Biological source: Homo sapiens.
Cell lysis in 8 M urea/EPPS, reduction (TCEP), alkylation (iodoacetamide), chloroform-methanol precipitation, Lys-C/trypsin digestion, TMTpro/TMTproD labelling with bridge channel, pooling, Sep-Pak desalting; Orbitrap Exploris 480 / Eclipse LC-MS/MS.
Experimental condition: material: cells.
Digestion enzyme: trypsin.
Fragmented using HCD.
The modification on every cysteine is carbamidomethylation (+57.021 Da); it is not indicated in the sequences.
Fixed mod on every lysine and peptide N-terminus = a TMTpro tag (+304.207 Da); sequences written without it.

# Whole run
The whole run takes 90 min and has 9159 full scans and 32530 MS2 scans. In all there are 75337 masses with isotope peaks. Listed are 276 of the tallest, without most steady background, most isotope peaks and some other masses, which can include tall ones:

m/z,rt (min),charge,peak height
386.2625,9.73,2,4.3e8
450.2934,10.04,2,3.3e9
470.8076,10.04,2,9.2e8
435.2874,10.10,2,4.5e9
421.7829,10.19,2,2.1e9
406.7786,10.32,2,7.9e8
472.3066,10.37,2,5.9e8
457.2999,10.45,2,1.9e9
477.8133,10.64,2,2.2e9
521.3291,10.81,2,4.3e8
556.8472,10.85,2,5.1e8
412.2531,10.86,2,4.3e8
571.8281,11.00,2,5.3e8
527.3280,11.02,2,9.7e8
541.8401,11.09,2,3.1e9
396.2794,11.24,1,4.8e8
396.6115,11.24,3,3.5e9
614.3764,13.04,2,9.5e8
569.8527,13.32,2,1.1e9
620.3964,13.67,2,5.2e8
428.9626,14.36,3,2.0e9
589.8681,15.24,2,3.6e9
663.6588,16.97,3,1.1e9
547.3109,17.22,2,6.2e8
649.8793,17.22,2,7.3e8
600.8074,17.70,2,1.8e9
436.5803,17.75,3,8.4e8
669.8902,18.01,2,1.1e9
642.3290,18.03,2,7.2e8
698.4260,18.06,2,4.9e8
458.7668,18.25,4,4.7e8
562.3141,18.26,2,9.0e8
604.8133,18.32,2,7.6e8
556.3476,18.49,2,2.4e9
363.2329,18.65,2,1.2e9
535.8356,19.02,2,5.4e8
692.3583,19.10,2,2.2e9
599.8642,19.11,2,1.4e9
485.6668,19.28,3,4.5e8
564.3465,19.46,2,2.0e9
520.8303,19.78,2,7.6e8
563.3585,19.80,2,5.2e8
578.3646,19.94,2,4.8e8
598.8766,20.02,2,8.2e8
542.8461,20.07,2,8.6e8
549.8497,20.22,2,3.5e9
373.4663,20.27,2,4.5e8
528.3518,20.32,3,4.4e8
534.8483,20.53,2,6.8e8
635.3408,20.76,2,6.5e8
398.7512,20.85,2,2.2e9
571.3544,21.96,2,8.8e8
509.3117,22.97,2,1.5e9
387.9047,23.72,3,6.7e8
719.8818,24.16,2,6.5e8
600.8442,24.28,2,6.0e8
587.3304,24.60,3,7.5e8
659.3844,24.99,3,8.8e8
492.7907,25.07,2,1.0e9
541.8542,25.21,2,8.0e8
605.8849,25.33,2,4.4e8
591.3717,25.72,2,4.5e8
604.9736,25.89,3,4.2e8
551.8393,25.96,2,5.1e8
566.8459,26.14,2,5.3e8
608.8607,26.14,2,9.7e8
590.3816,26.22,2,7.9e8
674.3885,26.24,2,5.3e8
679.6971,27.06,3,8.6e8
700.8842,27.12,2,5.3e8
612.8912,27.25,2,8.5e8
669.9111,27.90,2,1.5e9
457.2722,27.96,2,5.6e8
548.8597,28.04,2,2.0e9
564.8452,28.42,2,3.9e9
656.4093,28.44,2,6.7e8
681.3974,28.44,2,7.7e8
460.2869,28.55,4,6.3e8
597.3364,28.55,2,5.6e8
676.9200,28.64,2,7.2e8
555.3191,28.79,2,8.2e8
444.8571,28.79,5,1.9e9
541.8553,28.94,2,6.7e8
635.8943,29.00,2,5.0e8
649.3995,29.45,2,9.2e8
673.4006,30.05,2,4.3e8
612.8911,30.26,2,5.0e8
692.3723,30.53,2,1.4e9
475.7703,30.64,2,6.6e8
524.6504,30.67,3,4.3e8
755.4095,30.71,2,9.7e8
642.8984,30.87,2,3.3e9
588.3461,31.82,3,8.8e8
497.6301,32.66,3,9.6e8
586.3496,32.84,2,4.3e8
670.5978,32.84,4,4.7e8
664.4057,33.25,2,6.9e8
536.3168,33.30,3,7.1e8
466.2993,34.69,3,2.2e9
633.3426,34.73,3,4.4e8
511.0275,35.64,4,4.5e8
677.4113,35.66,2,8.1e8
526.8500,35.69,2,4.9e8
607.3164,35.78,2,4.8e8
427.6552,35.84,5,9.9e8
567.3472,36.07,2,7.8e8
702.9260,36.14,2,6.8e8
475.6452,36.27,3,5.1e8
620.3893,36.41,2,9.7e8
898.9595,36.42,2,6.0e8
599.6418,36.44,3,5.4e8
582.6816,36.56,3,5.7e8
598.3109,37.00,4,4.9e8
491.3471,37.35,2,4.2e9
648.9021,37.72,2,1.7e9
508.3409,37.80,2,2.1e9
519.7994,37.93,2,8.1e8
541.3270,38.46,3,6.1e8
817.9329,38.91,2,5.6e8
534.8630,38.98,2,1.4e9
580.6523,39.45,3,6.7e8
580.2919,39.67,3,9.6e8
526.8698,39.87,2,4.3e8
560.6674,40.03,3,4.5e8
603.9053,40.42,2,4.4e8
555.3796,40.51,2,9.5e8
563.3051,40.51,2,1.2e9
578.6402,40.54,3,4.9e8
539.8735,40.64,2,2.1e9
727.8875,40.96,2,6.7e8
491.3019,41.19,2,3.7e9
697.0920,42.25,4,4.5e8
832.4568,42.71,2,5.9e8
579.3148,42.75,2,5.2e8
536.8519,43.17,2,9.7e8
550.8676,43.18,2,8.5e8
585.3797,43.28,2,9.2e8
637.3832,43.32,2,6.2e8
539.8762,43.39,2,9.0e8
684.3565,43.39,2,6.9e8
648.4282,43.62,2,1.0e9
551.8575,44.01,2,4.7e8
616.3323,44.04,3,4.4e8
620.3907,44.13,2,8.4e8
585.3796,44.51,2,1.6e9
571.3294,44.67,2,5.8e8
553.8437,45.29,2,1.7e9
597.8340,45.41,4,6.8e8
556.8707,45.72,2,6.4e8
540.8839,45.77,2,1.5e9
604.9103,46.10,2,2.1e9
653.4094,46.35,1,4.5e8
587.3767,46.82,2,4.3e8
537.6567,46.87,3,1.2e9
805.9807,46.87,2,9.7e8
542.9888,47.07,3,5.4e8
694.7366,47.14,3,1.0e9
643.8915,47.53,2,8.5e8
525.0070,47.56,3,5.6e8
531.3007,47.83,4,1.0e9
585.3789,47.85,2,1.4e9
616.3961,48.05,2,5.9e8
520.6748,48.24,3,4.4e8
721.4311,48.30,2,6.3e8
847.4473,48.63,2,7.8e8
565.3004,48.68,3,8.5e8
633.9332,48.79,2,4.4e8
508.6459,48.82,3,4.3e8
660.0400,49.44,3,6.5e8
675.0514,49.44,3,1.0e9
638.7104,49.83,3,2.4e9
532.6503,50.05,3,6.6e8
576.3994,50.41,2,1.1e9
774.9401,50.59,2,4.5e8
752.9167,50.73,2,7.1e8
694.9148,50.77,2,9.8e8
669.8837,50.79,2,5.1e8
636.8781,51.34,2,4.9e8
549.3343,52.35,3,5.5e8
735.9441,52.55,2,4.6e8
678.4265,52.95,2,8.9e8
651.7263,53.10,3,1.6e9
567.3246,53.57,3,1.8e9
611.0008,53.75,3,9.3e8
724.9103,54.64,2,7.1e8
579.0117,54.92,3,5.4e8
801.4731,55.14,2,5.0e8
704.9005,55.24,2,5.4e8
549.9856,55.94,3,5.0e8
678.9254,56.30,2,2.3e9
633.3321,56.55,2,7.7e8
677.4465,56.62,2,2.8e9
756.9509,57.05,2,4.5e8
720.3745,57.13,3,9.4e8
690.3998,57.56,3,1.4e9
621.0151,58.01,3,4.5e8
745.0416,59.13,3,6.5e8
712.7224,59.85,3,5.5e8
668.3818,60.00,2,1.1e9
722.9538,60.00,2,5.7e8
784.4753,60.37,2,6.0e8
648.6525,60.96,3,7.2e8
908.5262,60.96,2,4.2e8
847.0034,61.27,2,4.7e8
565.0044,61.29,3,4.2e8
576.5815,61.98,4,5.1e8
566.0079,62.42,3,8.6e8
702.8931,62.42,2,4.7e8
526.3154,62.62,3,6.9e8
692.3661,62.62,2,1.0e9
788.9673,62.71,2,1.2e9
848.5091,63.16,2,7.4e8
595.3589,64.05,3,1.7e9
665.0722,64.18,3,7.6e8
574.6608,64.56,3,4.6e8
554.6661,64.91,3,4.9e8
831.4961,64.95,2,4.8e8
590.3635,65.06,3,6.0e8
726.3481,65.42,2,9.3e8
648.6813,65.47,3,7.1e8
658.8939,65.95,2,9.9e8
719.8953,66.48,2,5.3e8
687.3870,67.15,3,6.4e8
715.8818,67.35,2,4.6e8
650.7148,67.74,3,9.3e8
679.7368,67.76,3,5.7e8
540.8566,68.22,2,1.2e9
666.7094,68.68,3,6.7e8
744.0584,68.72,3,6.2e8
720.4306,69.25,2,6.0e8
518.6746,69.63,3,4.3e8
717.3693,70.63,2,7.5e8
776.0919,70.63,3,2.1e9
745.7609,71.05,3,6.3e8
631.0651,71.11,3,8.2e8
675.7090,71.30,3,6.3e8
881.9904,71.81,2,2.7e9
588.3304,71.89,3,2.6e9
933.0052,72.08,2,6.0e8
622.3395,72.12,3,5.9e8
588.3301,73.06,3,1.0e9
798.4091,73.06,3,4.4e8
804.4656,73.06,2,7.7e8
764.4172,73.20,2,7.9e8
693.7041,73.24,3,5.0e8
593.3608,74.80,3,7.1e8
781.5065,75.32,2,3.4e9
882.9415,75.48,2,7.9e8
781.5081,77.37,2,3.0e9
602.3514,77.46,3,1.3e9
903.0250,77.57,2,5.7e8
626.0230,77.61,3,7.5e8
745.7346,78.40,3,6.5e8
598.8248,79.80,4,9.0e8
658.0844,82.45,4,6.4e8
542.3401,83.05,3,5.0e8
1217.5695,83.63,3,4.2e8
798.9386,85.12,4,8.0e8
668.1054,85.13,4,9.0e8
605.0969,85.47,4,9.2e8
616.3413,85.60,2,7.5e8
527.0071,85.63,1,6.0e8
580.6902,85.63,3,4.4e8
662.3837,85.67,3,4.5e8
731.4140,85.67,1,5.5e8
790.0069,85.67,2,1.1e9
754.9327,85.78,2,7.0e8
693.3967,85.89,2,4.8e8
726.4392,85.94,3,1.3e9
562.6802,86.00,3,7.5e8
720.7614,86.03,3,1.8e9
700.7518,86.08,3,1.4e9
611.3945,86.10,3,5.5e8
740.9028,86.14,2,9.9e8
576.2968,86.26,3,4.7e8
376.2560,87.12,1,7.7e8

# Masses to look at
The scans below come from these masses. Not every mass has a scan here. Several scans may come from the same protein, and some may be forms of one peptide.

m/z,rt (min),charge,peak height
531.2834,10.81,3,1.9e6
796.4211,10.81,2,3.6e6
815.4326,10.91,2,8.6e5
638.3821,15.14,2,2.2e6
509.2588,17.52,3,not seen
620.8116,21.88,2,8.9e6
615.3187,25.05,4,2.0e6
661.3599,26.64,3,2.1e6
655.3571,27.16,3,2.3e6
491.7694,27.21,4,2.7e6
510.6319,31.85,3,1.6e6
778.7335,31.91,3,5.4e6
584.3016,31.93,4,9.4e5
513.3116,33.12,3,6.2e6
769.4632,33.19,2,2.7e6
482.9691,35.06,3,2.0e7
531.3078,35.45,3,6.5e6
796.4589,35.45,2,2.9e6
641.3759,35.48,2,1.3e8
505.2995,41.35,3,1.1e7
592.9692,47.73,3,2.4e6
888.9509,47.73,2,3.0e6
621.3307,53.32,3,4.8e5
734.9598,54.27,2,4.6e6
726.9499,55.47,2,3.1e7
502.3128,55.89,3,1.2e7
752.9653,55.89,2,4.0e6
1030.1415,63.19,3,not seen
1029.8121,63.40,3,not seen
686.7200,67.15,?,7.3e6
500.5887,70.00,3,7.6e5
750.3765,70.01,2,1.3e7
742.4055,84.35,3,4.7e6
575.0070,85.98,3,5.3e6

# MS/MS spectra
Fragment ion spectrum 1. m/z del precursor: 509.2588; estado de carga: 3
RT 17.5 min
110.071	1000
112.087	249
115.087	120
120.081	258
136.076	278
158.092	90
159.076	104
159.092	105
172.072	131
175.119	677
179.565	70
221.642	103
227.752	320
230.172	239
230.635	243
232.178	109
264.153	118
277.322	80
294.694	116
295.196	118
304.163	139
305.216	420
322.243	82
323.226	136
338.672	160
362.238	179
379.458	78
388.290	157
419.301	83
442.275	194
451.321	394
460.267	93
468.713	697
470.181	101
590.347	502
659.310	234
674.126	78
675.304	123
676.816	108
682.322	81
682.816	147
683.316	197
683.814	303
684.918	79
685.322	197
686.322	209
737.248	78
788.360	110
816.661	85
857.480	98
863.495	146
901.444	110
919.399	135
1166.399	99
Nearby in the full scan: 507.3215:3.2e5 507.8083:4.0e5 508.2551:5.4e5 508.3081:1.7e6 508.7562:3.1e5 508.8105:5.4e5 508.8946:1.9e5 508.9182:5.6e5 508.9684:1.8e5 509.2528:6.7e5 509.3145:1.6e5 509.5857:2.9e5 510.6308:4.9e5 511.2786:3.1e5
Explained peaks: immonium R-NH3 at 112.09 | y1-NH3 at 158.09 | y1 at 175.12 | y3²⁺ at 230.64 | y2 at 304.16 | tag ion at 305.22 | y5²⁺ at 338.67 | b1 at 362.24 | y3 at 460.27 | y7²⁺ at 468.71 | b3 at 590.35 | y5-NH3 at 659.31 | y6-NH3 at 788.36 | y7-NH3 at 919.40
Best match: GLDMETDRER
Reliability: highly likely, 90%

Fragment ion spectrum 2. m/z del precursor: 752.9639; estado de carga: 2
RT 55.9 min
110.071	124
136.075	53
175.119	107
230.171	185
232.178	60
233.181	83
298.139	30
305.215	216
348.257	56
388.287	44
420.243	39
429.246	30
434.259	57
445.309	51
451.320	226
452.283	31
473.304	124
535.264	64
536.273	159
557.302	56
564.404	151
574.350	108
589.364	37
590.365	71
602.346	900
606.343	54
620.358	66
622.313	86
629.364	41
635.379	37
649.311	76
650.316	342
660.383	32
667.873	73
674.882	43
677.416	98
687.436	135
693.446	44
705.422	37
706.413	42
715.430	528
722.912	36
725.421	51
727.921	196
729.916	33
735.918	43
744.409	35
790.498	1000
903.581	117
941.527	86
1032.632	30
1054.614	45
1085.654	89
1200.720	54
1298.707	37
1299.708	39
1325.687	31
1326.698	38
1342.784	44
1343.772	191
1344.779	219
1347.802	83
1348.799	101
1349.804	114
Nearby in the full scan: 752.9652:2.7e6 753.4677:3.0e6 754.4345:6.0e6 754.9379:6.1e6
Explained peaks: tag ion at 305.22 | a2 at 445.31 | y1 at 451.32 | b2 at 473.30 | y2 at 564.40 | a3 at 574.35 | b3 at 602.35 | a4 at 687.44 | y3 at 693.45 | b4 at 715.43 | y4 at 790.50 | y5 at 903.58 | b6 at 941.53 | y6 at 1032.63 | b7 at 1054.61 | y7-H2O at 1085.65
Best match: PAEIPELK
Reliability: almost certain, 99%

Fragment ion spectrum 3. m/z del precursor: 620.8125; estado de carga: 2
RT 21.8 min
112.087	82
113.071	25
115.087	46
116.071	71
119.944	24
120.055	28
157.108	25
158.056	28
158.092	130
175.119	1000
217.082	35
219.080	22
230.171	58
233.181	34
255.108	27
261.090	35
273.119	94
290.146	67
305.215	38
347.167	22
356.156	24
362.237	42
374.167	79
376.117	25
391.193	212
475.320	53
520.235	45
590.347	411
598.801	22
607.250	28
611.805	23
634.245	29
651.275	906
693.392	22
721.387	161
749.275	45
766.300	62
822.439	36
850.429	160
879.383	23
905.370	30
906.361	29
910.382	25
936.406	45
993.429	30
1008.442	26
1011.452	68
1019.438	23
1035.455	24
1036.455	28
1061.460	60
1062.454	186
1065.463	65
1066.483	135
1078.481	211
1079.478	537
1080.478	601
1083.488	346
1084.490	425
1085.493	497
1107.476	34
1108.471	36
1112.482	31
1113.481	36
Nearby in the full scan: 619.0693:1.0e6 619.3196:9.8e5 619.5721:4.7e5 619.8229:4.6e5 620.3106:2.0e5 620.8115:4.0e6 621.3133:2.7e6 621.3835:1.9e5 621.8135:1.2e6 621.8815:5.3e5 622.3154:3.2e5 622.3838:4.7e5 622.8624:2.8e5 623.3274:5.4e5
Compared with scan 1, this peptide measures about 285.14 Da lighter. Recurring here: that scan's b1, b3 and y1.
Explained peaks: immonium R-NH3 at 112.09 | y1-H2O at 157.11 | y1-NH3 at 158.09 | y1 at 175.12 | internal TD at 217.08 | internal ME at 261.09 | y2-NH3 at 273.12 | y2 at 290.15 | tag ion at 305.22 | b1 at 362.24 | y3-NH3 at 374.17 | internal DME at 376.12 | y3 at 391.19 | b2 at 475.32 | y4 at 520.24 | b3 at 590.35 | precursor-H2O²⁺ at 611.81 | y5-NH3 at 634.25 | y5 at 651.28 | a4 at 693.39 | b4 at 721.39 | y6-NH3 at 749.28 | y6 at 766.30 | a5 at 822.44 | b5 at 850.43 | y7 at 879.38
Best match: GLDMETDR
Reliability: almost certain, 99%

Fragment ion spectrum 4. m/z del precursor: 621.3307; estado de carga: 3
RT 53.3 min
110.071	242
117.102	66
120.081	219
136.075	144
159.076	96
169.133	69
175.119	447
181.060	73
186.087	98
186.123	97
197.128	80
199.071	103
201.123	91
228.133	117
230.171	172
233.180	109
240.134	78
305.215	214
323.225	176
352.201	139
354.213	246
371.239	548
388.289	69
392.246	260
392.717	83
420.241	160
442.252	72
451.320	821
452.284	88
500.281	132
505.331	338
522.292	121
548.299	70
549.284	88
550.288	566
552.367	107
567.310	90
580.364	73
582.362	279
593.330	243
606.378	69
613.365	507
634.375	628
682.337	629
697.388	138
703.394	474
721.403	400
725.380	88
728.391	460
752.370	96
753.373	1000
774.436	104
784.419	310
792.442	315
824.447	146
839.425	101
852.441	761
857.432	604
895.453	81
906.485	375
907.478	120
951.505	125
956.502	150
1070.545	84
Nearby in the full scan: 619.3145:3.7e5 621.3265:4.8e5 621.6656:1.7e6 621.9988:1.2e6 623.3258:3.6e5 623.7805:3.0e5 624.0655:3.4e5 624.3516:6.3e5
Explained peaks: internal SA at 159.08 | internal PV-CO at 169.13 | y1 at 175.12 | internal AN at 186.09 | y3²⁺ at 186.12 | internal PV at 197.13 | tag ion at 305.22 | y3-NH3 at 354.21 | y3 at 371.24 | b1 at 392.25 | y4 at 500.28 | b2 at 505.33 | a3 at 606.38 | y5 at 613.37 | b3 at 634.38 | b4-H2O at 703.39 | b4 at 721.40 | y6 at 728.39 | b5-H2O at 774.44 | b5 at 792.44 | y7-H2O at 839.43 | y7 at 857.43 | b6 at 906.49 | y8 at 956.50 | y9 at 1070.55
Best match: SLESANVEDLEPVR
Reliability: almost certain, 99%

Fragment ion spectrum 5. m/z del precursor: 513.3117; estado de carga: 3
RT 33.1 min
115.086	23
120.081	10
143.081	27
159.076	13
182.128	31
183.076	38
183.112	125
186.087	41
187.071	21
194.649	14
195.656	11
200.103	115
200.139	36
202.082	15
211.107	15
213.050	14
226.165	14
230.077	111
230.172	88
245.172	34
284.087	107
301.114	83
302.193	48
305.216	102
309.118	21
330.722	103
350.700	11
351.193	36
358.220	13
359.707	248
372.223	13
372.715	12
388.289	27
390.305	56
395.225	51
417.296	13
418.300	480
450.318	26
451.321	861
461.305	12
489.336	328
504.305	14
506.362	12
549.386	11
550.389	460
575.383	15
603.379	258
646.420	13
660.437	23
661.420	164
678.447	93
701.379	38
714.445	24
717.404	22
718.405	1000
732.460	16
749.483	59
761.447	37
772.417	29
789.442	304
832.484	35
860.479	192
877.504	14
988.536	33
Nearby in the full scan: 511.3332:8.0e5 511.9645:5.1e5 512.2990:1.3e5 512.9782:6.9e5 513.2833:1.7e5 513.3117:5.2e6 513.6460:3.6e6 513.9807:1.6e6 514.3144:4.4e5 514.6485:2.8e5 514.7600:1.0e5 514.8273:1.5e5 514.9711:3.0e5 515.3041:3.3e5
Explained peaks: internal AA-CO at 115.09 | internal AA at 143.08 | internal DA-CO at 159.08 | internal AN at 186.09 | internal DA at 187.07 | internal AQ at 200.10 | internal ND-CO at 202.08 | y1²⁺ at 226.17 | internal ND at 230.08 | internal AND at 301.11 | tag ion at 305.22 | a1 at 390.31 | b1 at 418.30 | y1 at 451.32 | b2 at 489.34 | y2 at 550.39 | a3 at 575.38 | b3 at 603.38 | y3-H2O at 660.44 | y3-NH3 at 661.42 | y3 at 678.45 | b4-NH3 at 701.38 | b4 at 718.41 | y4-NH3 at 732.46 | y4 at 749.48 | a5 at 761.45 | b5-NH3 at 772.42 | b5 at 789.44 | a6 at 832.48 | b6 at 860.48 | b7 at 988.54
Best match: LANDAAQVK
Reliability: almost certain, 99%

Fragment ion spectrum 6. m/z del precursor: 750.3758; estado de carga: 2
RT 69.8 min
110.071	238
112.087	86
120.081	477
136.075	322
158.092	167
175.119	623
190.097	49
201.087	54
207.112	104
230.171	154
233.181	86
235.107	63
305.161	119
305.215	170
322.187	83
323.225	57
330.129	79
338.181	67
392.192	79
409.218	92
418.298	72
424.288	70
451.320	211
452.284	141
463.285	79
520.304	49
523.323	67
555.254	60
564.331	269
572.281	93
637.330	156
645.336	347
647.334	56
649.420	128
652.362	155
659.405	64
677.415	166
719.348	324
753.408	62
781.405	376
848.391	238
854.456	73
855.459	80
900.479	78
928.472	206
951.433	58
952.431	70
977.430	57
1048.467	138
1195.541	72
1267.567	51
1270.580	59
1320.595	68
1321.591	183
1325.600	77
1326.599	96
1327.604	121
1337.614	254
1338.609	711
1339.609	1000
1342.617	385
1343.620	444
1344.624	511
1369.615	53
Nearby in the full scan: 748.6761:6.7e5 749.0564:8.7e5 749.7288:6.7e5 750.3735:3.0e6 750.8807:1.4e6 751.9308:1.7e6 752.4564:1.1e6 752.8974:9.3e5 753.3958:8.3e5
Explained peaks: immonium R-NH3 at 112.09 | immonium F at 120.08 | immonium Y at 136.08 | y1-NH3 at 158.09 | y1 at 175.12 | y2-NH3 at 305.16 | tag ion at 305.22 | y2 at 322.19 | internal AEE at 330.13 | y3-NH3 at 392.19 | y3 at 409.22 | a1 at 424.29 | b1 at 452.28 | b2 at 523.32 | y4-NH3 at 555.25 | y4 at 572.28 | b3 at 652.36 | y5 at 719.35 | a4 at 753.41 | b4 at 781.41 | y6 at 848.39 | a5 at 900.48 | b5 at 928.47 | y7 at 977.43 | y8 at 1048.47
Best match: FAEEFYSFR
Reliability: almost certain, 99%

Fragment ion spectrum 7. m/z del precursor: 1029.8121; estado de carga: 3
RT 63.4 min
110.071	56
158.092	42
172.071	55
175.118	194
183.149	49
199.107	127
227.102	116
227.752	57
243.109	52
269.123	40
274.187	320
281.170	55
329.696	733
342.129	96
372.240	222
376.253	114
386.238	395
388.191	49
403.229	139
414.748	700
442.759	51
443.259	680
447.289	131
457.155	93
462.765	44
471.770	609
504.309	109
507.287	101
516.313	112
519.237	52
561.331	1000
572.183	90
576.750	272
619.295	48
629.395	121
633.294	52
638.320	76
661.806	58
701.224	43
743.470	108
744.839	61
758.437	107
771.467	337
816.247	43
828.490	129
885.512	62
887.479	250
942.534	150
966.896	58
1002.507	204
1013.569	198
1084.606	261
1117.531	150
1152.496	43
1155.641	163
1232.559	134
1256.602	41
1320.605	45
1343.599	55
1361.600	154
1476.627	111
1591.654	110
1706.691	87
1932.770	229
Explained peaks: y1-NH3 at 158.09 | internal GGG at 172.07 | y1 at 175.12 | internal PE-CO at 199.11 | internal PE at 227.10 | internal GGGA at 243.11 | y2 at 274.19 | internal PED at 342.13 | b1 at 376.25 | y3 at 403.23 | b2 at 447.29 | internal PEDD at 457.16 | b3 at 504.31 | y4 at 516.31 | b4 at 561.33 | internal PEDDD at 572.18 | y5 at 629.40 | internal PEDDDE at 701.22 | a6 at 743.47 | y6 at 758.44 | b6 at 771.47 | b7 at 828.49 | b8 at 885.51 | y7 at 887.48 | b9 at 942.53 | y16²⁺ at 966.90 | y8 at 1002.51 | b10 at 1013.57 | b11 at 1084.61 | y9 at 1117.53 | b12 at 1155.64 | y10 at 1232.56 | y11-H2O at 1343.60 | y11 at 1361.60 | y12 at 1476.63 | y13 at 1591.65 | y14 at 1706.69 | y16 at 1932.77
Best match: AAGGPLGGGAAAPEDDDEDDDEELLEVR
Reliability: almost certain, 99%

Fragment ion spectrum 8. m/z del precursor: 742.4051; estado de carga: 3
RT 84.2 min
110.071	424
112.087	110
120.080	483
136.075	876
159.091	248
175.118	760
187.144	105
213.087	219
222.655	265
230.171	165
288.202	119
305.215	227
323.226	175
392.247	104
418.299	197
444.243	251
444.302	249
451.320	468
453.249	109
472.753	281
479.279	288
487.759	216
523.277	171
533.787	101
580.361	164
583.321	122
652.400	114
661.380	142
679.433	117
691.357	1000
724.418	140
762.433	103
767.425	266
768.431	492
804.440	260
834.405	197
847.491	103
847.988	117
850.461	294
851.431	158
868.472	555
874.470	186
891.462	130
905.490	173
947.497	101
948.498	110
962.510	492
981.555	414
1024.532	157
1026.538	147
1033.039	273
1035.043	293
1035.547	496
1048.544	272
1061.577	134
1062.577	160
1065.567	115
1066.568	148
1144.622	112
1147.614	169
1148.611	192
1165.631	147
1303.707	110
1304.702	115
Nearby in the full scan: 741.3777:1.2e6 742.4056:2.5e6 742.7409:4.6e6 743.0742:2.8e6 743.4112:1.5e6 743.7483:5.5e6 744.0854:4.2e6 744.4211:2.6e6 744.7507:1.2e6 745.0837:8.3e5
Explained peaks: immonium R-NH3 at 112.09 | immonium Y at 136.08 | y1 at 175.12 | y3²⁺ at 222.66 | tag ion at 305.22 | b1 at 392.25 | y3 at 444.30 | b2 at 479.28 | b4 at 691.36 | b5 at 804.44 | y6-NH3 at 834.41 | y6 at 851.43 | b6 at 905.49 | y7-NH3 at 947.50 | y7-NH3 isotope at 948.50 | b7 at 962.51 | y8-NH3 at 1048.54 | b8 at 1061.58 | b8 isotope at 1062.58 | y8 at 1065.57 | y8 isotope at 1066.57 | y9-NH3 at 1147.61 | y9-NH3 isotope at 1148.61 | y11-NH3 at 1303.71 | y11-NH3 isotope at 1304.70
Best match: SSPDLTGVVTIYEDLRR
Reliability: almost certain, 99%

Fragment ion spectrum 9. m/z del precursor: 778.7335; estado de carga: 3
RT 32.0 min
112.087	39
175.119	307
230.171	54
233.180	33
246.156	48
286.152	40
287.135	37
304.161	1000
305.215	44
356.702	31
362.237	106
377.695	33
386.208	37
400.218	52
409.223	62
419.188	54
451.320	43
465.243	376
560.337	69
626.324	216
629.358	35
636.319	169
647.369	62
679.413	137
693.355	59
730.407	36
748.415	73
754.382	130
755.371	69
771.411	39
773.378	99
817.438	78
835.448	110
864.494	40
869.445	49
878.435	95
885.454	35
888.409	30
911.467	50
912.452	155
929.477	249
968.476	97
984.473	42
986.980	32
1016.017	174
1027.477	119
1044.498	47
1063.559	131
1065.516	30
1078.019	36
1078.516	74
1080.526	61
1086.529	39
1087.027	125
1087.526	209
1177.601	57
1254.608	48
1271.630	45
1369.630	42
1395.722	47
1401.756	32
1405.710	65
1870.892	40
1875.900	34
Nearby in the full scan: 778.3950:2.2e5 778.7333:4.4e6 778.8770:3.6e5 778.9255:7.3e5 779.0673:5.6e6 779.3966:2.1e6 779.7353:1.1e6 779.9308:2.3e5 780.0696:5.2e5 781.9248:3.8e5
Explained peaks: immonium R-NH3 at 112.09 | y1 at 175.12 | y2-H2O at 286.15 | y2-NH3 at 287.14 | y2 at 304.16 | tag ion at 305.22 | b1 at 362.24 | y6-NH3²⁺ at 377.70 | y6²⁺ at 386.21 | y3 at 419.19 | y8²⁺ at 465.24 | b3 at 560.34 | b4-H2O at 629.36 | y11²⁺ at 636.32 | b4 at 647.37 | b5-H2O at 730.41 | b5 at 748.42 | y6-NH3 at 754.38 | y6 at 771.41 | b6-H2O at 817.44 | b6 at 835.45 | y8-H2O at 911.47 | y8-NH3 at 912.45 | y8 at 929.48 | y18²⁺ at 986.98 | b17²⁺ at 1016.02 | y9-NH3 at 1027.48 | y9 at 1044.50 | b8 at 1063.56 | b9 at 1177.60 | y11-NH3 at 1254.61 | y11 at 1271.63 | y12-NH3 at 1369.63 | b11 at 1405.71 | y17 at 1875.90
Best match: GPTSTSIDNIDGTPVRDER
Reliability: almost certain, 99%

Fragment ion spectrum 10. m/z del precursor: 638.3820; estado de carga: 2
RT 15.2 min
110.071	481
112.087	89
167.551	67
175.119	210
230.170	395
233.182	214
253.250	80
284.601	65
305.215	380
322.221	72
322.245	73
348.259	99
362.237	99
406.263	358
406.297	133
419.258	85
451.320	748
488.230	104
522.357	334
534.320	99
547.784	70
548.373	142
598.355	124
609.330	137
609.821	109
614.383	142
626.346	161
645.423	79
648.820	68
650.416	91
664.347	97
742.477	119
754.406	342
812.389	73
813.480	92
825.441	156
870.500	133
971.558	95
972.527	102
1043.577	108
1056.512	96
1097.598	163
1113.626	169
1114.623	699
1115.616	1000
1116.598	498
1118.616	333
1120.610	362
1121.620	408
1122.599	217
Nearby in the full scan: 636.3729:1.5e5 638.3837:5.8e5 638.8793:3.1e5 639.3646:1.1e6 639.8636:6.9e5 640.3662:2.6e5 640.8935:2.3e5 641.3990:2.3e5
Explained peaks: no ion series assigned
Best match: no confident match

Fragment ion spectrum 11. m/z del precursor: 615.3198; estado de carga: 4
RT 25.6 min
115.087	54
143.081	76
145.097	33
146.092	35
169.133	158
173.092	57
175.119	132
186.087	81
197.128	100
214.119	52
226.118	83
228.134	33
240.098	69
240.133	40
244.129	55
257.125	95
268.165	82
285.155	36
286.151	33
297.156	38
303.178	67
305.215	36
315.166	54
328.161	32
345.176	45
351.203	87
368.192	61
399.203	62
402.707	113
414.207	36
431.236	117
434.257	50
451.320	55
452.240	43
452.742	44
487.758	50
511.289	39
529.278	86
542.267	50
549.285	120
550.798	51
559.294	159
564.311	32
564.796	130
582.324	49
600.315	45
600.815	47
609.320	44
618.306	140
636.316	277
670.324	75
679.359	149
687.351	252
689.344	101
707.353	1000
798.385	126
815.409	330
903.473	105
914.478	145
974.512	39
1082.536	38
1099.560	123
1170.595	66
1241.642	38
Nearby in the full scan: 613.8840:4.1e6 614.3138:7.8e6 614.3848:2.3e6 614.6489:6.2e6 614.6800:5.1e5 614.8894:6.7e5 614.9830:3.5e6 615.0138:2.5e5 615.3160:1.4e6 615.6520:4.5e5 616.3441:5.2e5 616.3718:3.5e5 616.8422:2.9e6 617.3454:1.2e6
Explained peaks: internal AA-CO at 115.09 | internal AA at 143.08 | internal AT-CO at 145.10 | internal PV-CO at 169.13 | internal AT at 173.09 | y1 at 175.12 | internal GQ at 186.09 | internal PV at 197.13 | internal AAA at 214.12 | internal ATA-H2O at 226.12 | internal QV at 228.13 | internal ATA at 244.13 | internal QQ at 257.13 | internal APV at 268.17 | internal GQV at 285.16 | y2-NH3 at 286.15 | y2 at 303.18 | tag ion at 305.22 | internal ATAA at 315.17 | internal AAGQ at 328.16 | y3-NH3 at 414.21 | y3 at 431.24 | b1 at 434.26 | internal PVATAA at 511.29 | y4-NH3 at 542.27 | b2 at 549.29 | y4 at 559.29 | b3-H2O at 618.31 | b3 at 636.32 | y5-NH3 at 670.32 | a4 at 679.36 | y5 at 687.35 | b4-H2O at 689.34 | b4 at 707.35 | y6-NH3 at 798.39 | y6 at 815.41 | b6 at 903.47 | y7 at 914.48 | b7 at 974.51 | y9-NH3 at 1082.54 | y9 at 1099.56 | y10 at 1170.60 | y11 at 1241.64
Best match: EDSAPVATAAAAGQVQQQQQR
Reliability: almost certain, 99%

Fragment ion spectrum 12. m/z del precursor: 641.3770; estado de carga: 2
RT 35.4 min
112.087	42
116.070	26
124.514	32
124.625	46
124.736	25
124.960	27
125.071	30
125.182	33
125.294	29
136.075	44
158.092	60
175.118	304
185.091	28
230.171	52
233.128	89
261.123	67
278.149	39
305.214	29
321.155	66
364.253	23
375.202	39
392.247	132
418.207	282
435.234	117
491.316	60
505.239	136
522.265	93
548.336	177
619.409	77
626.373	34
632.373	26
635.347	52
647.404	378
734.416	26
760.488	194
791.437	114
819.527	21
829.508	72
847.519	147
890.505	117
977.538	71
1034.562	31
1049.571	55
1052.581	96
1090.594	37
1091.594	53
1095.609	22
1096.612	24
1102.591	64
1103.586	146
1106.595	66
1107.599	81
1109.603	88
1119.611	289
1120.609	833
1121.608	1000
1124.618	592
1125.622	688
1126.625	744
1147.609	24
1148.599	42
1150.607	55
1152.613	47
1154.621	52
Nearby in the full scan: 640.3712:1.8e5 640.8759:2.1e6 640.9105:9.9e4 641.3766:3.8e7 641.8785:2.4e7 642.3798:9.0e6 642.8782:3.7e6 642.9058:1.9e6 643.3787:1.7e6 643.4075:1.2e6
Explained peaks: immonium R-NH3 at 112.09 | immonium Y at 136.08 | y1-NH3 at 158.09 | y1 at 175.12 | tag ion at 305.21 | y2-NH3 at 321.16 | a1 at 364.25 | b1 at 392.25 | y3-NH3 at 418.21 | y3 at 435.23 | b2 at 491.32 | y4-NH3 at 505.24 | y4 at 522.27 | b3 at 548.34 | a4 at 619.41 | precursor-H2O²⁺ at 632.37 | y5 at 635.35 | b4 at 647.40 | y6 at 734.42 | b5 at 760.49 | y7 at 791.44 | a6 at 819.53 | b6-H2O at 829.51 | b6 at 847.52 | y8 at 890.51
Best match: SVGVISPYR
Reliability: almost certain, 99%

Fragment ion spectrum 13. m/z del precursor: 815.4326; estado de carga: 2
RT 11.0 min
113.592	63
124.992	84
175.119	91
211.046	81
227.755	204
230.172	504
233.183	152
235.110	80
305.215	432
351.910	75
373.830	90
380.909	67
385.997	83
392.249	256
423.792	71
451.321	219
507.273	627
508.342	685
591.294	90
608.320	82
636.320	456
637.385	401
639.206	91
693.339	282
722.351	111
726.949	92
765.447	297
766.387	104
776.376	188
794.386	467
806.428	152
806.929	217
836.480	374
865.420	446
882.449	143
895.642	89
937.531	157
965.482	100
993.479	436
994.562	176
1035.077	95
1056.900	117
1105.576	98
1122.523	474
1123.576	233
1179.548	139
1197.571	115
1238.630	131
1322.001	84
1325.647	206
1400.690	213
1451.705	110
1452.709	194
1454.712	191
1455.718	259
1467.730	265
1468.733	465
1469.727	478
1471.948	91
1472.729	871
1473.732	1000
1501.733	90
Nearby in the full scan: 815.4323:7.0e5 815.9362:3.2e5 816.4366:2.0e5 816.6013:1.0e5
Explained peaks: tag ion at 305.22 | b1 at 392.25 | y1 at 451.32 | b2 at 507.27 | y2 at 508.34 | a3 at 608.32 | b3 at 636.32 | y3 at 637.39 | b4 at 693.34 | y4 at 765.45 | a5 at 766.39 | b5-H2O at 776.38 | b5 at 794.39 | precursor-H2O²⁺ at 806.43 | precursor-NH3²⁺ at 806.93 | y5 at 836.48 | b6 at 865.42 | y6 at 937.53 | a7 at 965.48 | b7 at 993.48 | y7 at 994.56 | y8-H2O at 1105.58 | b8 at 1122.52 | b9 at 1179.55 | y9 at 1238.63
Best match: SDEGTAQEGK
Reliability: almost certain, 99%

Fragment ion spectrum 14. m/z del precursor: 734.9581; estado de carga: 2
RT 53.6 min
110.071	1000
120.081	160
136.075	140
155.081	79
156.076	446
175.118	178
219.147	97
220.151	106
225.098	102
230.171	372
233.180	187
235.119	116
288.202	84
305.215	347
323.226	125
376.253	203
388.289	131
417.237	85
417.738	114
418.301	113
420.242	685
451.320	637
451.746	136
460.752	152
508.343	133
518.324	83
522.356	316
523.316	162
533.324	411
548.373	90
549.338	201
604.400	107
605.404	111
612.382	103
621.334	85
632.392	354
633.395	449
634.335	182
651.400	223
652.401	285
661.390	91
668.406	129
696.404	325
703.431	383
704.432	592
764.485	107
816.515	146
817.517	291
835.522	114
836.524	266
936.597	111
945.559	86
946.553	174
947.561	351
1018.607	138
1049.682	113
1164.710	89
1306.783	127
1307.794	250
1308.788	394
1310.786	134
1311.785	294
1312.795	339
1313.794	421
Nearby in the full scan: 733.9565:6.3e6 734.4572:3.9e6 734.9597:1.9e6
Explained peaks: tag ion at 305.22 | b1 at 376.25 | y1 at 451.32 | y2 at 522.36 | b4 at 633.40 | b5 at 704.43 | y5 at 836.52 | b7 at 947.56 | b8 at 1018.61
Best match: AAVSASRAK
Reliability: about even, 45%
Likely co-fragmented peptide: DLVAIEAK, 2+, precursor 733.96. Ions: b2 at 533.32 | b3 at 632.39 | y3 at 651.40 | b4 at 703.43 | y4 at 764.49 | b5 at 816.52 | y5 at 835.52 | b6 at 945.56

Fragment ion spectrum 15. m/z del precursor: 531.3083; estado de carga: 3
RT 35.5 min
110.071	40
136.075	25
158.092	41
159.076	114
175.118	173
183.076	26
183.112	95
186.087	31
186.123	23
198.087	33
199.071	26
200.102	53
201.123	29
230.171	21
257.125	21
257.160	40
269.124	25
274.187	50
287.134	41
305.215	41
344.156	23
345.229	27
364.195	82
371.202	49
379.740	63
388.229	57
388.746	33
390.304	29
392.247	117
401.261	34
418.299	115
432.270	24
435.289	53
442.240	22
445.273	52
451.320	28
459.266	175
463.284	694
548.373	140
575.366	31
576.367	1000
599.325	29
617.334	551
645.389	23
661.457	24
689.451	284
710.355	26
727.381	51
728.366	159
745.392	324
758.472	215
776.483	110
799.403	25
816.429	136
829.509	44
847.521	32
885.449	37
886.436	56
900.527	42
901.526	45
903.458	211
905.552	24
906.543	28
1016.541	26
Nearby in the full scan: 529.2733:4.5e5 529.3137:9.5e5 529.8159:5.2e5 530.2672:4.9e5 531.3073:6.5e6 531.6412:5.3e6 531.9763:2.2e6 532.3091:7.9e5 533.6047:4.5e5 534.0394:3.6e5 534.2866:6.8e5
Explained peaks: y1-NH3 at 158.09 | internal SA at 159.08 | y1 at 175.12 | internal LS-H2O at 183.11 | internal AN at 186.09 | internal AQ at 200.10 | internal LS at 201.12 | internal AAN at 257.13 | y2-NH3 at 257.16 | internal SAQ-H2O at 269.12 | y2 at 274.19 | internal SAQ at 287.13 | tag ion at 305.22 | internal SAAN at 344.16 | y7-H2O²⁺ at 364.20 | y3-NH3 at 371.20 | y3 at 388.23 | b1 at 392.25 | a2 at 435.29 | y4-NH3 at 442.24 | b2-H2O at 445.27 | y4 at 459.27 | b2 at 463.28 | a3 at 548.37 | b3 at 576.37 | y6-H2O at 599.33 | y6 at 617.33 | a4 at 661.46 | b4 at 689.45 | y7-H2O at 727.38 | y7-NH3 at 728.37 | y7 at 745.39 | b5-H2O at 758.47 | b5 at 776.48 | y8-NH3 at 799.40 | y8 at 816.43 | b6-H2O at 829.51 | b6 at 847.52 | y9-H2O at 885.45 | y9-NH3 at 886.44 | y9 at 903.46 | y10 at 1016.54
Best match: SAILSAQSAANVR
Reliability: almost certain, 99%

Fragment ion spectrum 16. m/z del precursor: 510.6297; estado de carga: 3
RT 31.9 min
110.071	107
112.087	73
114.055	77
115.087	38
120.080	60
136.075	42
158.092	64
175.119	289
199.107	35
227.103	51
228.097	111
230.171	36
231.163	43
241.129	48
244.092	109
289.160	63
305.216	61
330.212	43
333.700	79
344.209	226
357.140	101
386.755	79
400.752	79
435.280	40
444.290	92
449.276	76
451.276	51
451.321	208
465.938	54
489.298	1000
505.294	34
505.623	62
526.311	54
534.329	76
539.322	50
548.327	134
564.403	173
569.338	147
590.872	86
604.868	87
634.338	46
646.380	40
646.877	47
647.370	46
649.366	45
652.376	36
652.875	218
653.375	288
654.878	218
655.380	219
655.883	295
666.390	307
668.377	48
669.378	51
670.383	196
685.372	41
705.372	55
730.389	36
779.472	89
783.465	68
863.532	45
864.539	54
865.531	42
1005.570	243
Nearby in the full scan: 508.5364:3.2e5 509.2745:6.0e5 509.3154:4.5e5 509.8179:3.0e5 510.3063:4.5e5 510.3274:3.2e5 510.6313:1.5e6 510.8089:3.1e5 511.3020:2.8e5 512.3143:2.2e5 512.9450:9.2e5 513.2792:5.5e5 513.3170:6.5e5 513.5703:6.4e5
Explained peaks: immonium R-NH3 at 112.09 | y1-NH3 at 158.09 | y1 at 175.12 | b1²⁺ at 231.16 | tag ion at 305.22 | b3²⁺ at 344.21 | b4²⁺ at 400.75 | b5²⁺ at 449.28 | precursor-CH4SO³⁺ at 489.30 | b7-H2O²⁺ at 539.32 | b7²⁺ at 548.33 | y5-CH4SO at 569.34 | b8²⁺ at 604.87 | y6-CH4SO at 666.39 | b9-H2O²⁺ at 669.38 | b3-NH3 at 670.38 | y6 at 730.39 | y7-CH4SO at 779.47 | b4-NH3 at 783.47 | y9-CH4SO at 1005.57
Best match: RPELPPTLM[Oxidation]R
Reliability: almost certain, 99%

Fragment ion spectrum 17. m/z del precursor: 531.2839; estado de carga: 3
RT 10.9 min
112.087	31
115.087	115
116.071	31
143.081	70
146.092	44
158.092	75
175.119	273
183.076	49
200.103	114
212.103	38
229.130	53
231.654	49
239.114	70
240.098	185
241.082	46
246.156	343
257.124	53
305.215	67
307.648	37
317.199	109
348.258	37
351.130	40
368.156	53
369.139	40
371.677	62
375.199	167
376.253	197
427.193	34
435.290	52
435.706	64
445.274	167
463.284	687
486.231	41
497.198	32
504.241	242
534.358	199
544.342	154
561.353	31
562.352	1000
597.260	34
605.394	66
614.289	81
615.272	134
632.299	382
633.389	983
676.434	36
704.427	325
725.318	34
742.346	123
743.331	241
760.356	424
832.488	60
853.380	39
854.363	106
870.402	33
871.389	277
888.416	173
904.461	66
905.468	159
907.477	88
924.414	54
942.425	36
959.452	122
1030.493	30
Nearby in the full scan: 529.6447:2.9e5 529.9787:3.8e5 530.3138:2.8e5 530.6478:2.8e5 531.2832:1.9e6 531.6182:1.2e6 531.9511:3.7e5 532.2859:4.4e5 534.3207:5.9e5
Explained peaks: immonium R-NH3 at 112.09 | internal AA-CO at 115.09 | internal AA at 143.08 | y1-NH3 at 158.09 | y1 at 175.12 | internal AQ at 200.10 | y2-NH3 at 229.13 | y2 at 246.16 | internal QQ at 257.12 | tag ion at 305.22 | y5-H2O²⁺ at 307.65 | a1 at 348.26 | y6-H2O²⁺ at 371.68 | y3 at 375.20 | b1 at 376.25 | a2 at 435.29 | y7-H2O²⁺ at 435.71 | b2-H2O at 445.27 | b2 at 463.28 | y4-H2O at 486.23 | y4 at 504.24 | a3 at 534.36 | b3-H2O at 544.34 | b3 at 562.35 | a4 at 605.39 | y5-H2O at 614.29 | y5-NH3 at 615.27 | y5 at 632.30 | b4 at 633.39 | a5 at 676.43 | b5 at 704.43 | y6-H2O at 742.35 | y6-NH3 at 743.33 | y6 at 760.36 | b6 at 832.49 | y7-H2O at 870.40 | y7-NH3 at 871.39 | y7 at 888.42 | y8-NH3 at 942.43 | y8 at 959.45 | y9 at 1030.49
Best match: ASVAAQQQEEAR
Reliability: almost certain, 99%

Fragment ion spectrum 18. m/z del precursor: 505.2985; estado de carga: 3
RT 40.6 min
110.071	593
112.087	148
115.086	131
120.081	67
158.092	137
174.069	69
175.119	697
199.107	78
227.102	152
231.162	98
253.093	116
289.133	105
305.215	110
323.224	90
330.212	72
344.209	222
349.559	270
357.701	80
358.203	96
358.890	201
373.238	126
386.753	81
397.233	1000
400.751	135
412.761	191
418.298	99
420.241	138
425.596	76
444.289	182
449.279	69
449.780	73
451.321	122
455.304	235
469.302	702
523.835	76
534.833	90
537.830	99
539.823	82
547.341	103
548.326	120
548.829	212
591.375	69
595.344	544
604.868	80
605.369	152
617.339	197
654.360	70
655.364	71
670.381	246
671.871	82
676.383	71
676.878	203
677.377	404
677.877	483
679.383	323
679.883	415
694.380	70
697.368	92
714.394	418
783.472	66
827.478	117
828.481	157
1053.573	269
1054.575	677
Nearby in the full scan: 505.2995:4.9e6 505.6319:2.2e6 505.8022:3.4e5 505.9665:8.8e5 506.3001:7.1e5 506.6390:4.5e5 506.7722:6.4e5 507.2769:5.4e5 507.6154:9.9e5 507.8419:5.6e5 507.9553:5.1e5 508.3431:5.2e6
Relative to scan 16, the neutral mass is about 15.99 Da lighter. Shared peaks include that scan's b1²⁺, b3²⁺, b4²⁺, b5²⁺, b7²⁺, b8²⁺ and y1. Shifted by that mass: that scan's y6 to 714.39.
Explained peaks: immonium R-NH3 at 112.09 | y1-NH3 at 158.09 | y1 at 175.12 | b1²⁺ at 231.16 | y2-NH3 at 289.13 | tag ion at 305.22 | b3²⁺ at 344.21 | y6²⁺ at 357.70 | b4²⁺ at 400.75 | b5²⁺ at 449.28 | b5²⁺ isotope at 449.78 | b7²⁺ at 548.33 | b8²⁺ at 604.87 | y5 at 617.34 | b9²⁺ at 670.38 | y6-NH3 at 697.37 | y6 at 714.39 | b4-NH3 at 783.47 | y7 at 827.48 | y9 at 1053.57
Best match: RPELPPTLMR
Reliability: almost certain, 99%

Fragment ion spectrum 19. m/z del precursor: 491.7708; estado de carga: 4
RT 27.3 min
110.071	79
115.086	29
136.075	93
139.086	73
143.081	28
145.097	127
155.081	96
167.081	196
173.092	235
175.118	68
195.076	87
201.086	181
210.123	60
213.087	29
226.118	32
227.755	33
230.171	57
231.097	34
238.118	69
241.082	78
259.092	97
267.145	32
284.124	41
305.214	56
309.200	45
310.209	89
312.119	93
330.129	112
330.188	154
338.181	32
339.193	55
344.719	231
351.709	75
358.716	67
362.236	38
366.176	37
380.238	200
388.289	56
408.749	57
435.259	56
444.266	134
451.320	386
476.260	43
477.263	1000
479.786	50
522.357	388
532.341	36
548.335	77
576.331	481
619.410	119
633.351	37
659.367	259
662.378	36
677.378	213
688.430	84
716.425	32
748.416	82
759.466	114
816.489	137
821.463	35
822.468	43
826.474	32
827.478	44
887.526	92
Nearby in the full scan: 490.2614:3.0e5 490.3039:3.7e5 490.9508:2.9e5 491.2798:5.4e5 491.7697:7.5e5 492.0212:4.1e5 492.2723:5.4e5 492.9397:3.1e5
Explained peaks: internal AA-CO at 115.09 | internal S[Dehydrated]P-CO at 139.09 | internal AA at 143.08 | internal TA-CO at 145.10 | internal TA-H2O at 155.08 | internal S[Dehydrated]P at 167.08 | internal TA at 173.09 | internal AE at 201.09 | internal EE-CO at 231.10 | internal AS[Dehydrated]P at 238.12 | internal EE-H2O at 241.08 | internal EE at 259.09 | tag ion at 305.21 | y3²⁺ at 310.21 | internal AEE-H2O at 312.12 | internal AEE at 330.13 | y4²⁺ at 344.72 | b1 at 362.24 | y5²⁺ at 380.24 | y6²⁺ at 408.75 | y7-H2O²⁺ at 435.26 | y7²⁺ at 444.27 | y1 at 451.32 | b2 at 477.26 | y8²⁺ at 479.79 | y2 at 522.36 | a3 at 548.34 | b3 at 576.33 | y3 at 619.41 | b4-H2O at 659.37 | b4 at 677.38 | y4 at 688.43 | b5 at 748.42 | y5 at 759.47 | y6 at 816.49 | y7 at 887.53
Best match: GDVTAEEAAGAS[Dehydrated]PAK
Reliability: highly likely, 90%

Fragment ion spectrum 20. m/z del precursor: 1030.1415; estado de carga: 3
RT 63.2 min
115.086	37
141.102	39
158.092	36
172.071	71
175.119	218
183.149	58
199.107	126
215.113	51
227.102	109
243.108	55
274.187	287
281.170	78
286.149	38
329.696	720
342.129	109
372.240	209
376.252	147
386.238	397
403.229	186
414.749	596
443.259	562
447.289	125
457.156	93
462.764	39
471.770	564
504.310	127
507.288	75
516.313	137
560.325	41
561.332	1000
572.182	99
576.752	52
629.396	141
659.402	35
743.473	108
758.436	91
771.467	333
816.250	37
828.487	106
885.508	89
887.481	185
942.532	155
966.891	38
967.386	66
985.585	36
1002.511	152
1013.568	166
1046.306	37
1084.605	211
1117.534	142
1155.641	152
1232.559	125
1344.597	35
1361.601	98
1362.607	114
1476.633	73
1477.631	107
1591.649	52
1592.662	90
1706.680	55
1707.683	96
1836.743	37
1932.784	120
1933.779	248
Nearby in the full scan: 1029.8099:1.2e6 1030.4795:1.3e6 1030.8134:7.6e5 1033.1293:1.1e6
Explained peaks: y1-NH3 at 158.09 | internal GGG at 172.07 | y1 at 175.12 | internal PE-CO at 199.11 | internal PE at 227.10 | internal GGGA at 243.11 | y2 at 274.19 | internal PED at 342.13 | b1 at 376.25 | y3 at 403.23 | b2 at 447.29 | internal PEDD at 457.16 | b3 at 504.31 | y4 at 516.31 | b4 at 561.33 | internal PEDDD at 572.18 | y5 at 629.40 | a6 at 743.47 | y6 at 758.44 | b6 at 771.47 | b7 at 828.49 | b8 at 885.51 | y7 at 887.48 | b9 at 942.53 | y16²⁺ at 966.89 | y16²⁺ isotope at 967.39 | y8 at 1002.51 | b10 at 1013.57 | b11 at 1084.61 | y9 at 1117.53 | b12 at 1155.64 | y10 at 1232.56 | y11 at 1361.60 | y11 isotope at 1362.61 | y12 at 1476.63 | y12 isotope at 1477.63 | y13 at 1591.65 | y13 isotope at 1592.66 | y14 at 1706.68 | y14 isotope at 1707.68 | y16 at 1932.78 | y16 isotope at 1933.78
Best match: AAGGPLGGGAAAPEDDDEDDDEELLEVR at M+1
Reliability: almost certain, 99%

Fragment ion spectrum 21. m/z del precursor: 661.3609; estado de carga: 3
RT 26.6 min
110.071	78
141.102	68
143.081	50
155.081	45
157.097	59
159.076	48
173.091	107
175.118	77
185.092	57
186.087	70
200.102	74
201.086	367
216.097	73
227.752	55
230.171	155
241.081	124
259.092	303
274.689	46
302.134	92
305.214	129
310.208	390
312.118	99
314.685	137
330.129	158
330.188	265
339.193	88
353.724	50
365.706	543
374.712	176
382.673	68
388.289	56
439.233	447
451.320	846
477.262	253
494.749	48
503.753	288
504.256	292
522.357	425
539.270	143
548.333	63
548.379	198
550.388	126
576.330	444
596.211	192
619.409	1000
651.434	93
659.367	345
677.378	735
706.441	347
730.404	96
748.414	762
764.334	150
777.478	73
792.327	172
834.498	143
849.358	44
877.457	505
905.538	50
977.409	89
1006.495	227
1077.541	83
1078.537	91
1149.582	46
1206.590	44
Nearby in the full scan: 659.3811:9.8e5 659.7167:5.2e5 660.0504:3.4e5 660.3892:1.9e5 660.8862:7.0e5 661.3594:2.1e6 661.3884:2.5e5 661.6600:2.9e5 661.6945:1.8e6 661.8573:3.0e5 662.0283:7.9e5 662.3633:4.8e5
Compared with scan 19, the neutral mass is about 18.01 Da heavier. Recurring here: scan 19's b2, b3, b4, b5, y1, y2, y3 and y3²⁺. Moved by the same mass, divided by the ion's charge: scan 19's y4 to 706.44, y4²⁺ to 353.72, y5 to 777.48, y6 to 834.50, y7 to 905.54.
Explained peaks: internal AA at 143.08 | internal TA-H2O at 155.08 | internal SP-CO at 157.10 | internal AS at 159.08 | internal TA at 173.09 | internal SP at 185.09 | internal AAG at 200.10 | internal AE at 201.09 | internal GAS at 216.10 | internal EE-H2O at 241.08 | internal EE at 259.09 | internal TAE at 302.13 | tag ion at 305.21 | y3²⁺ at 310.21 | internal AEE-H2O at 312.12 | internal AEE at 330.13 | y4²⁺ at 353.72 | y1 at 451.32 | b2 at 477.26 | y2 at 522.36 | a3 at 548.33 | b3 at 576.33 | y3 at 619.41 | b4-H2O at 659.37 | b4 at 677.38 | y4 at 706.44 | b5-H2O at 730.40 | b5 at 748.41 | y5 at 777.48 | y6 at 834.50 | b6 at 877.46 | y7 at 905.54 | b7 at 1006.50 | b8 at 1077.54 | b8 isotope at 1078.54
Best match: GDVTAEEAAGASPAK
Reliability: almost certain, 99%

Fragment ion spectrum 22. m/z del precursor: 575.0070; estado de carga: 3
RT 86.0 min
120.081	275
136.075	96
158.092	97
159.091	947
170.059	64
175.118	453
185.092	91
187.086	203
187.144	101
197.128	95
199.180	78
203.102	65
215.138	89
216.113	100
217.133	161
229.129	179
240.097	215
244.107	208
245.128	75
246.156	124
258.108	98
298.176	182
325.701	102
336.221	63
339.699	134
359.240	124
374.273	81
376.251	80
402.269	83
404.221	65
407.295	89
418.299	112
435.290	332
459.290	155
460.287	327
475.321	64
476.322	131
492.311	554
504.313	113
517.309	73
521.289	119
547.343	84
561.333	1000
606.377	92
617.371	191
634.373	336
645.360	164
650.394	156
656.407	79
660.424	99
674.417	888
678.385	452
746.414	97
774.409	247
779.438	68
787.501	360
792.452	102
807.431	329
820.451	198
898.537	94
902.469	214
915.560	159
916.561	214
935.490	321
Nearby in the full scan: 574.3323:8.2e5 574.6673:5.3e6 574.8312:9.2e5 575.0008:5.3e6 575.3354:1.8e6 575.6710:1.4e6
Explained peaks: no ion series assigned
Best match: unidentified

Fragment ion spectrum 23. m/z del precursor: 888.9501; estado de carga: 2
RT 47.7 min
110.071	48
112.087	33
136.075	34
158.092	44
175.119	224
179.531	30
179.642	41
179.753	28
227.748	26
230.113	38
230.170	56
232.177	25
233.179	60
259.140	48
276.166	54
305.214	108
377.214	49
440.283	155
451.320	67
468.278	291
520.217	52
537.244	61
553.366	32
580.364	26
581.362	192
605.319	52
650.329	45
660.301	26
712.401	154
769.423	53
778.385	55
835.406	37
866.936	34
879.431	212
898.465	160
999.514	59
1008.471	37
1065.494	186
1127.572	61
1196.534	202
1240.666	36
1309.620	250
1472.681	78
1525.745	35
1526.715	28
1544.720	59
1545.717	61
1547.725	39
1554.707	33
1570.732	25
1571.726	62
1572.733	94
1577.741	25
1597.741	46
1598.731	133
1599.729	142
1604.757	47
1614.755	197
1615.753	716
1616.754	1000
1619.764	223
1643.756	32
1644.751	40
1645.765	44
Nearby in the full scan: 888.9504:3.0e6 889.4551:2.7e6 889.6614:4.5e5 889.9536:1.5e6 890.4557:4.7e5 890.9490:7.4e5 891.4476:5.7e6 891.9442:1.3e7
Explained peaks: immonium R-NH3 at 112.09 | immonium Y at 136.08 | y1-NH3 at 158.09 | y1 at 175.12 | internal TQ at 230.11 | y2-NH3 at 259.14 | y2 at 276.17 | tag ion at 305.21 | y3 at 377.21 | a1 at 440.28 | b1 at 468.28 | y4-NH3 at 520.22 | y4 at 537.24 | a2 at 553.37 | b2 at 581.36 | y5 at 650.33 | b3 at 712.40 | b4 at 769.42 | y6 at 778.39 | y7 at 879.43 | b5 at 898.47 | b6 at 999.51 | y8 at 1008.47 | y9 at 1065.49 | b7 at 1127.57 | y10 at 1196.53 | b8 at 1240.67 | y11 at 1309.62
Best match: YLMGETQLCTTR
Reliability: almost certain, 99%

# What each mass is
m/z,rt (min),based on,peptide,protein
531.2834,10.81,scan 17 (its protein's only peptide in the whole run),ASVAAQQQEEAR,ZNF598 (rests on one peptide)
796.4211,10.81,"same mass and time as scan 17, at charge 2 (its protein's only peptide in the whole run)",ASVAAQQQEEAR,ZNF598 (rests on one peptide)
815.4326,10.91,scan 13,SDEGTAQEGK,MARCKSL1
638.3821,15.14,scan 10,unknown,-
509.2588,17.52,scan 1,GLDMETDRER,MOV10
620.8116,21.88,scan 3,GLDMETDR,MOV10
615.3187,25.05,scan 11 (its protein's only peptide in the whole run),EDSAPVATAAAAGQVQQQQQR,PPP1R14C (rests on one peptide)
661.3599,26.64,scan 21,GDVTAEEAAGASPAK,MARCKSL1
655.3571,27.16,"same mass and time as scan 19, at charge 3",GDVTAEEAAGAS[Dehydrated]PAK,MARCKSL1
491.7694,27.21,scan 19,GDVTAEEAAGAS[Dehydrated]PAK,MARCKSL1
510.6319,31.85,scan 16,RPELPPTLM[Oxidation]R,SLC4A1AP
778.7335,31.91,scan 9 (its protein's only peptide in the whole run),GPTSTSIDNIDGTPVRDER,RPRD2 (rests on one peptide)
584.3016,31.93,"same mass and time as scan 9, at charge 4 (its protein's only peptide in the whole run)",GPTSTSIDNIDGTPVRDER,RPRD2 (rests on one peptide)
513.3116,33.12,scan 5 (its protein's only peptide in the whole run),LANDAAQVK,ABCB1 (rests on one peptide)
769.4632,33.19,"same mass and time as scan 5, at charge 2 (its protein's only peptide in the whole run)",LANDAAQVK,ABCB1 (rests on one peptide)
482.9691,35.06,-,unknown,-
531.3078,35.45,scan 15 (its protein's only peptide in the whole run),SAILSAQSAANVR,CABIN1 (rests on one peptide)
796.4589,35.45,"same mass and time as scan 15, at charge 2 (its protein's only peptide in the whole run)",SAILSAQSAANVR,CABIN1 (rests on one peptide)
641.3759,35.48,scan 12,SVGVISPYR,MOV10
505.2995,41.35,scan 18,RPELPPTLMR,SLC4A1AP
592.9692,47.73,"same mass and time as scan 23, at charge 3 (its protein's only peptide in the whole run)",YLMGETQLCTTR,UTP23 (rests on one peptide)
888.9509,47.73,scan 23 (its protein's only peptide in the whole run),YLMGETQLCTTR,UTP23 (rests on one peptide)
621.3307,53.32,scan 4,SLESANVEDLEPVR,DHX29
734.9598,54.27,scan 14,AAVSASRAK (only a guess),"DHX29, if the peptide is right"
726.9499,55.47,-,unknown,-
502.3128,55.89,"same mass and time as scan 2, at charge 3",PAEIPELK,SLC4A1AP
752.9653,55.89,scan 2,PAEIPELK,SLC4A1AP
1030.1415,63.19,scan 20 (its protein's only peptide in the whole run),AAGGPLGGGAAAPEDDDEDDDEELLEVR at M+1,SOX12 (rests on one peptide)
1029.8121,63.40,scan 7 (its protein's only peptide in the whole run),AAGGPLGGGAAAPEDDDEDDDEELLEVR,SOX12 (rests on one peptide)
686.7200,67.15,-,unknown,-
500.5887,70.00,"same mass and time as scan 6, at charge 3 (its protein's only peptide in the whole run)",FAEEFYSFR,CDCA7L (rests on one peptide)
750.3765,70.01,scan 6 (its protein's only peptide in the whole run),FAEEFYSFR,CDCA7L (rests on one peptide)
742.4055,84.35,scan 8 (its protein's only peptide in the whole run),SSPDLTGVVTIYEDLRR,TOM1 (rests on one peptide)
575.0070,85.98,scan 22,unknown,-

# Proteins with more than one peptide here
- Scans 1, 3 and 12: 3 peptides of Helicase MOV-10 (MOV10, Q9HCE1). These scans cover residues 25-34 and 826-834 of its 1003 residues.
- Scans 2, 16 and 18: 2 peptides of Kanadaptin (SLC4A1AP, Q9BWU0). These scans cover residues 526-533 and 577-586 of its 742 residues.
- Scans 13, 19 and 21: 2 peptides of MARCKS-related protein (MARCKSL1, P49006). These scans cover residues 11-25 and 135-144 of its 195 residues.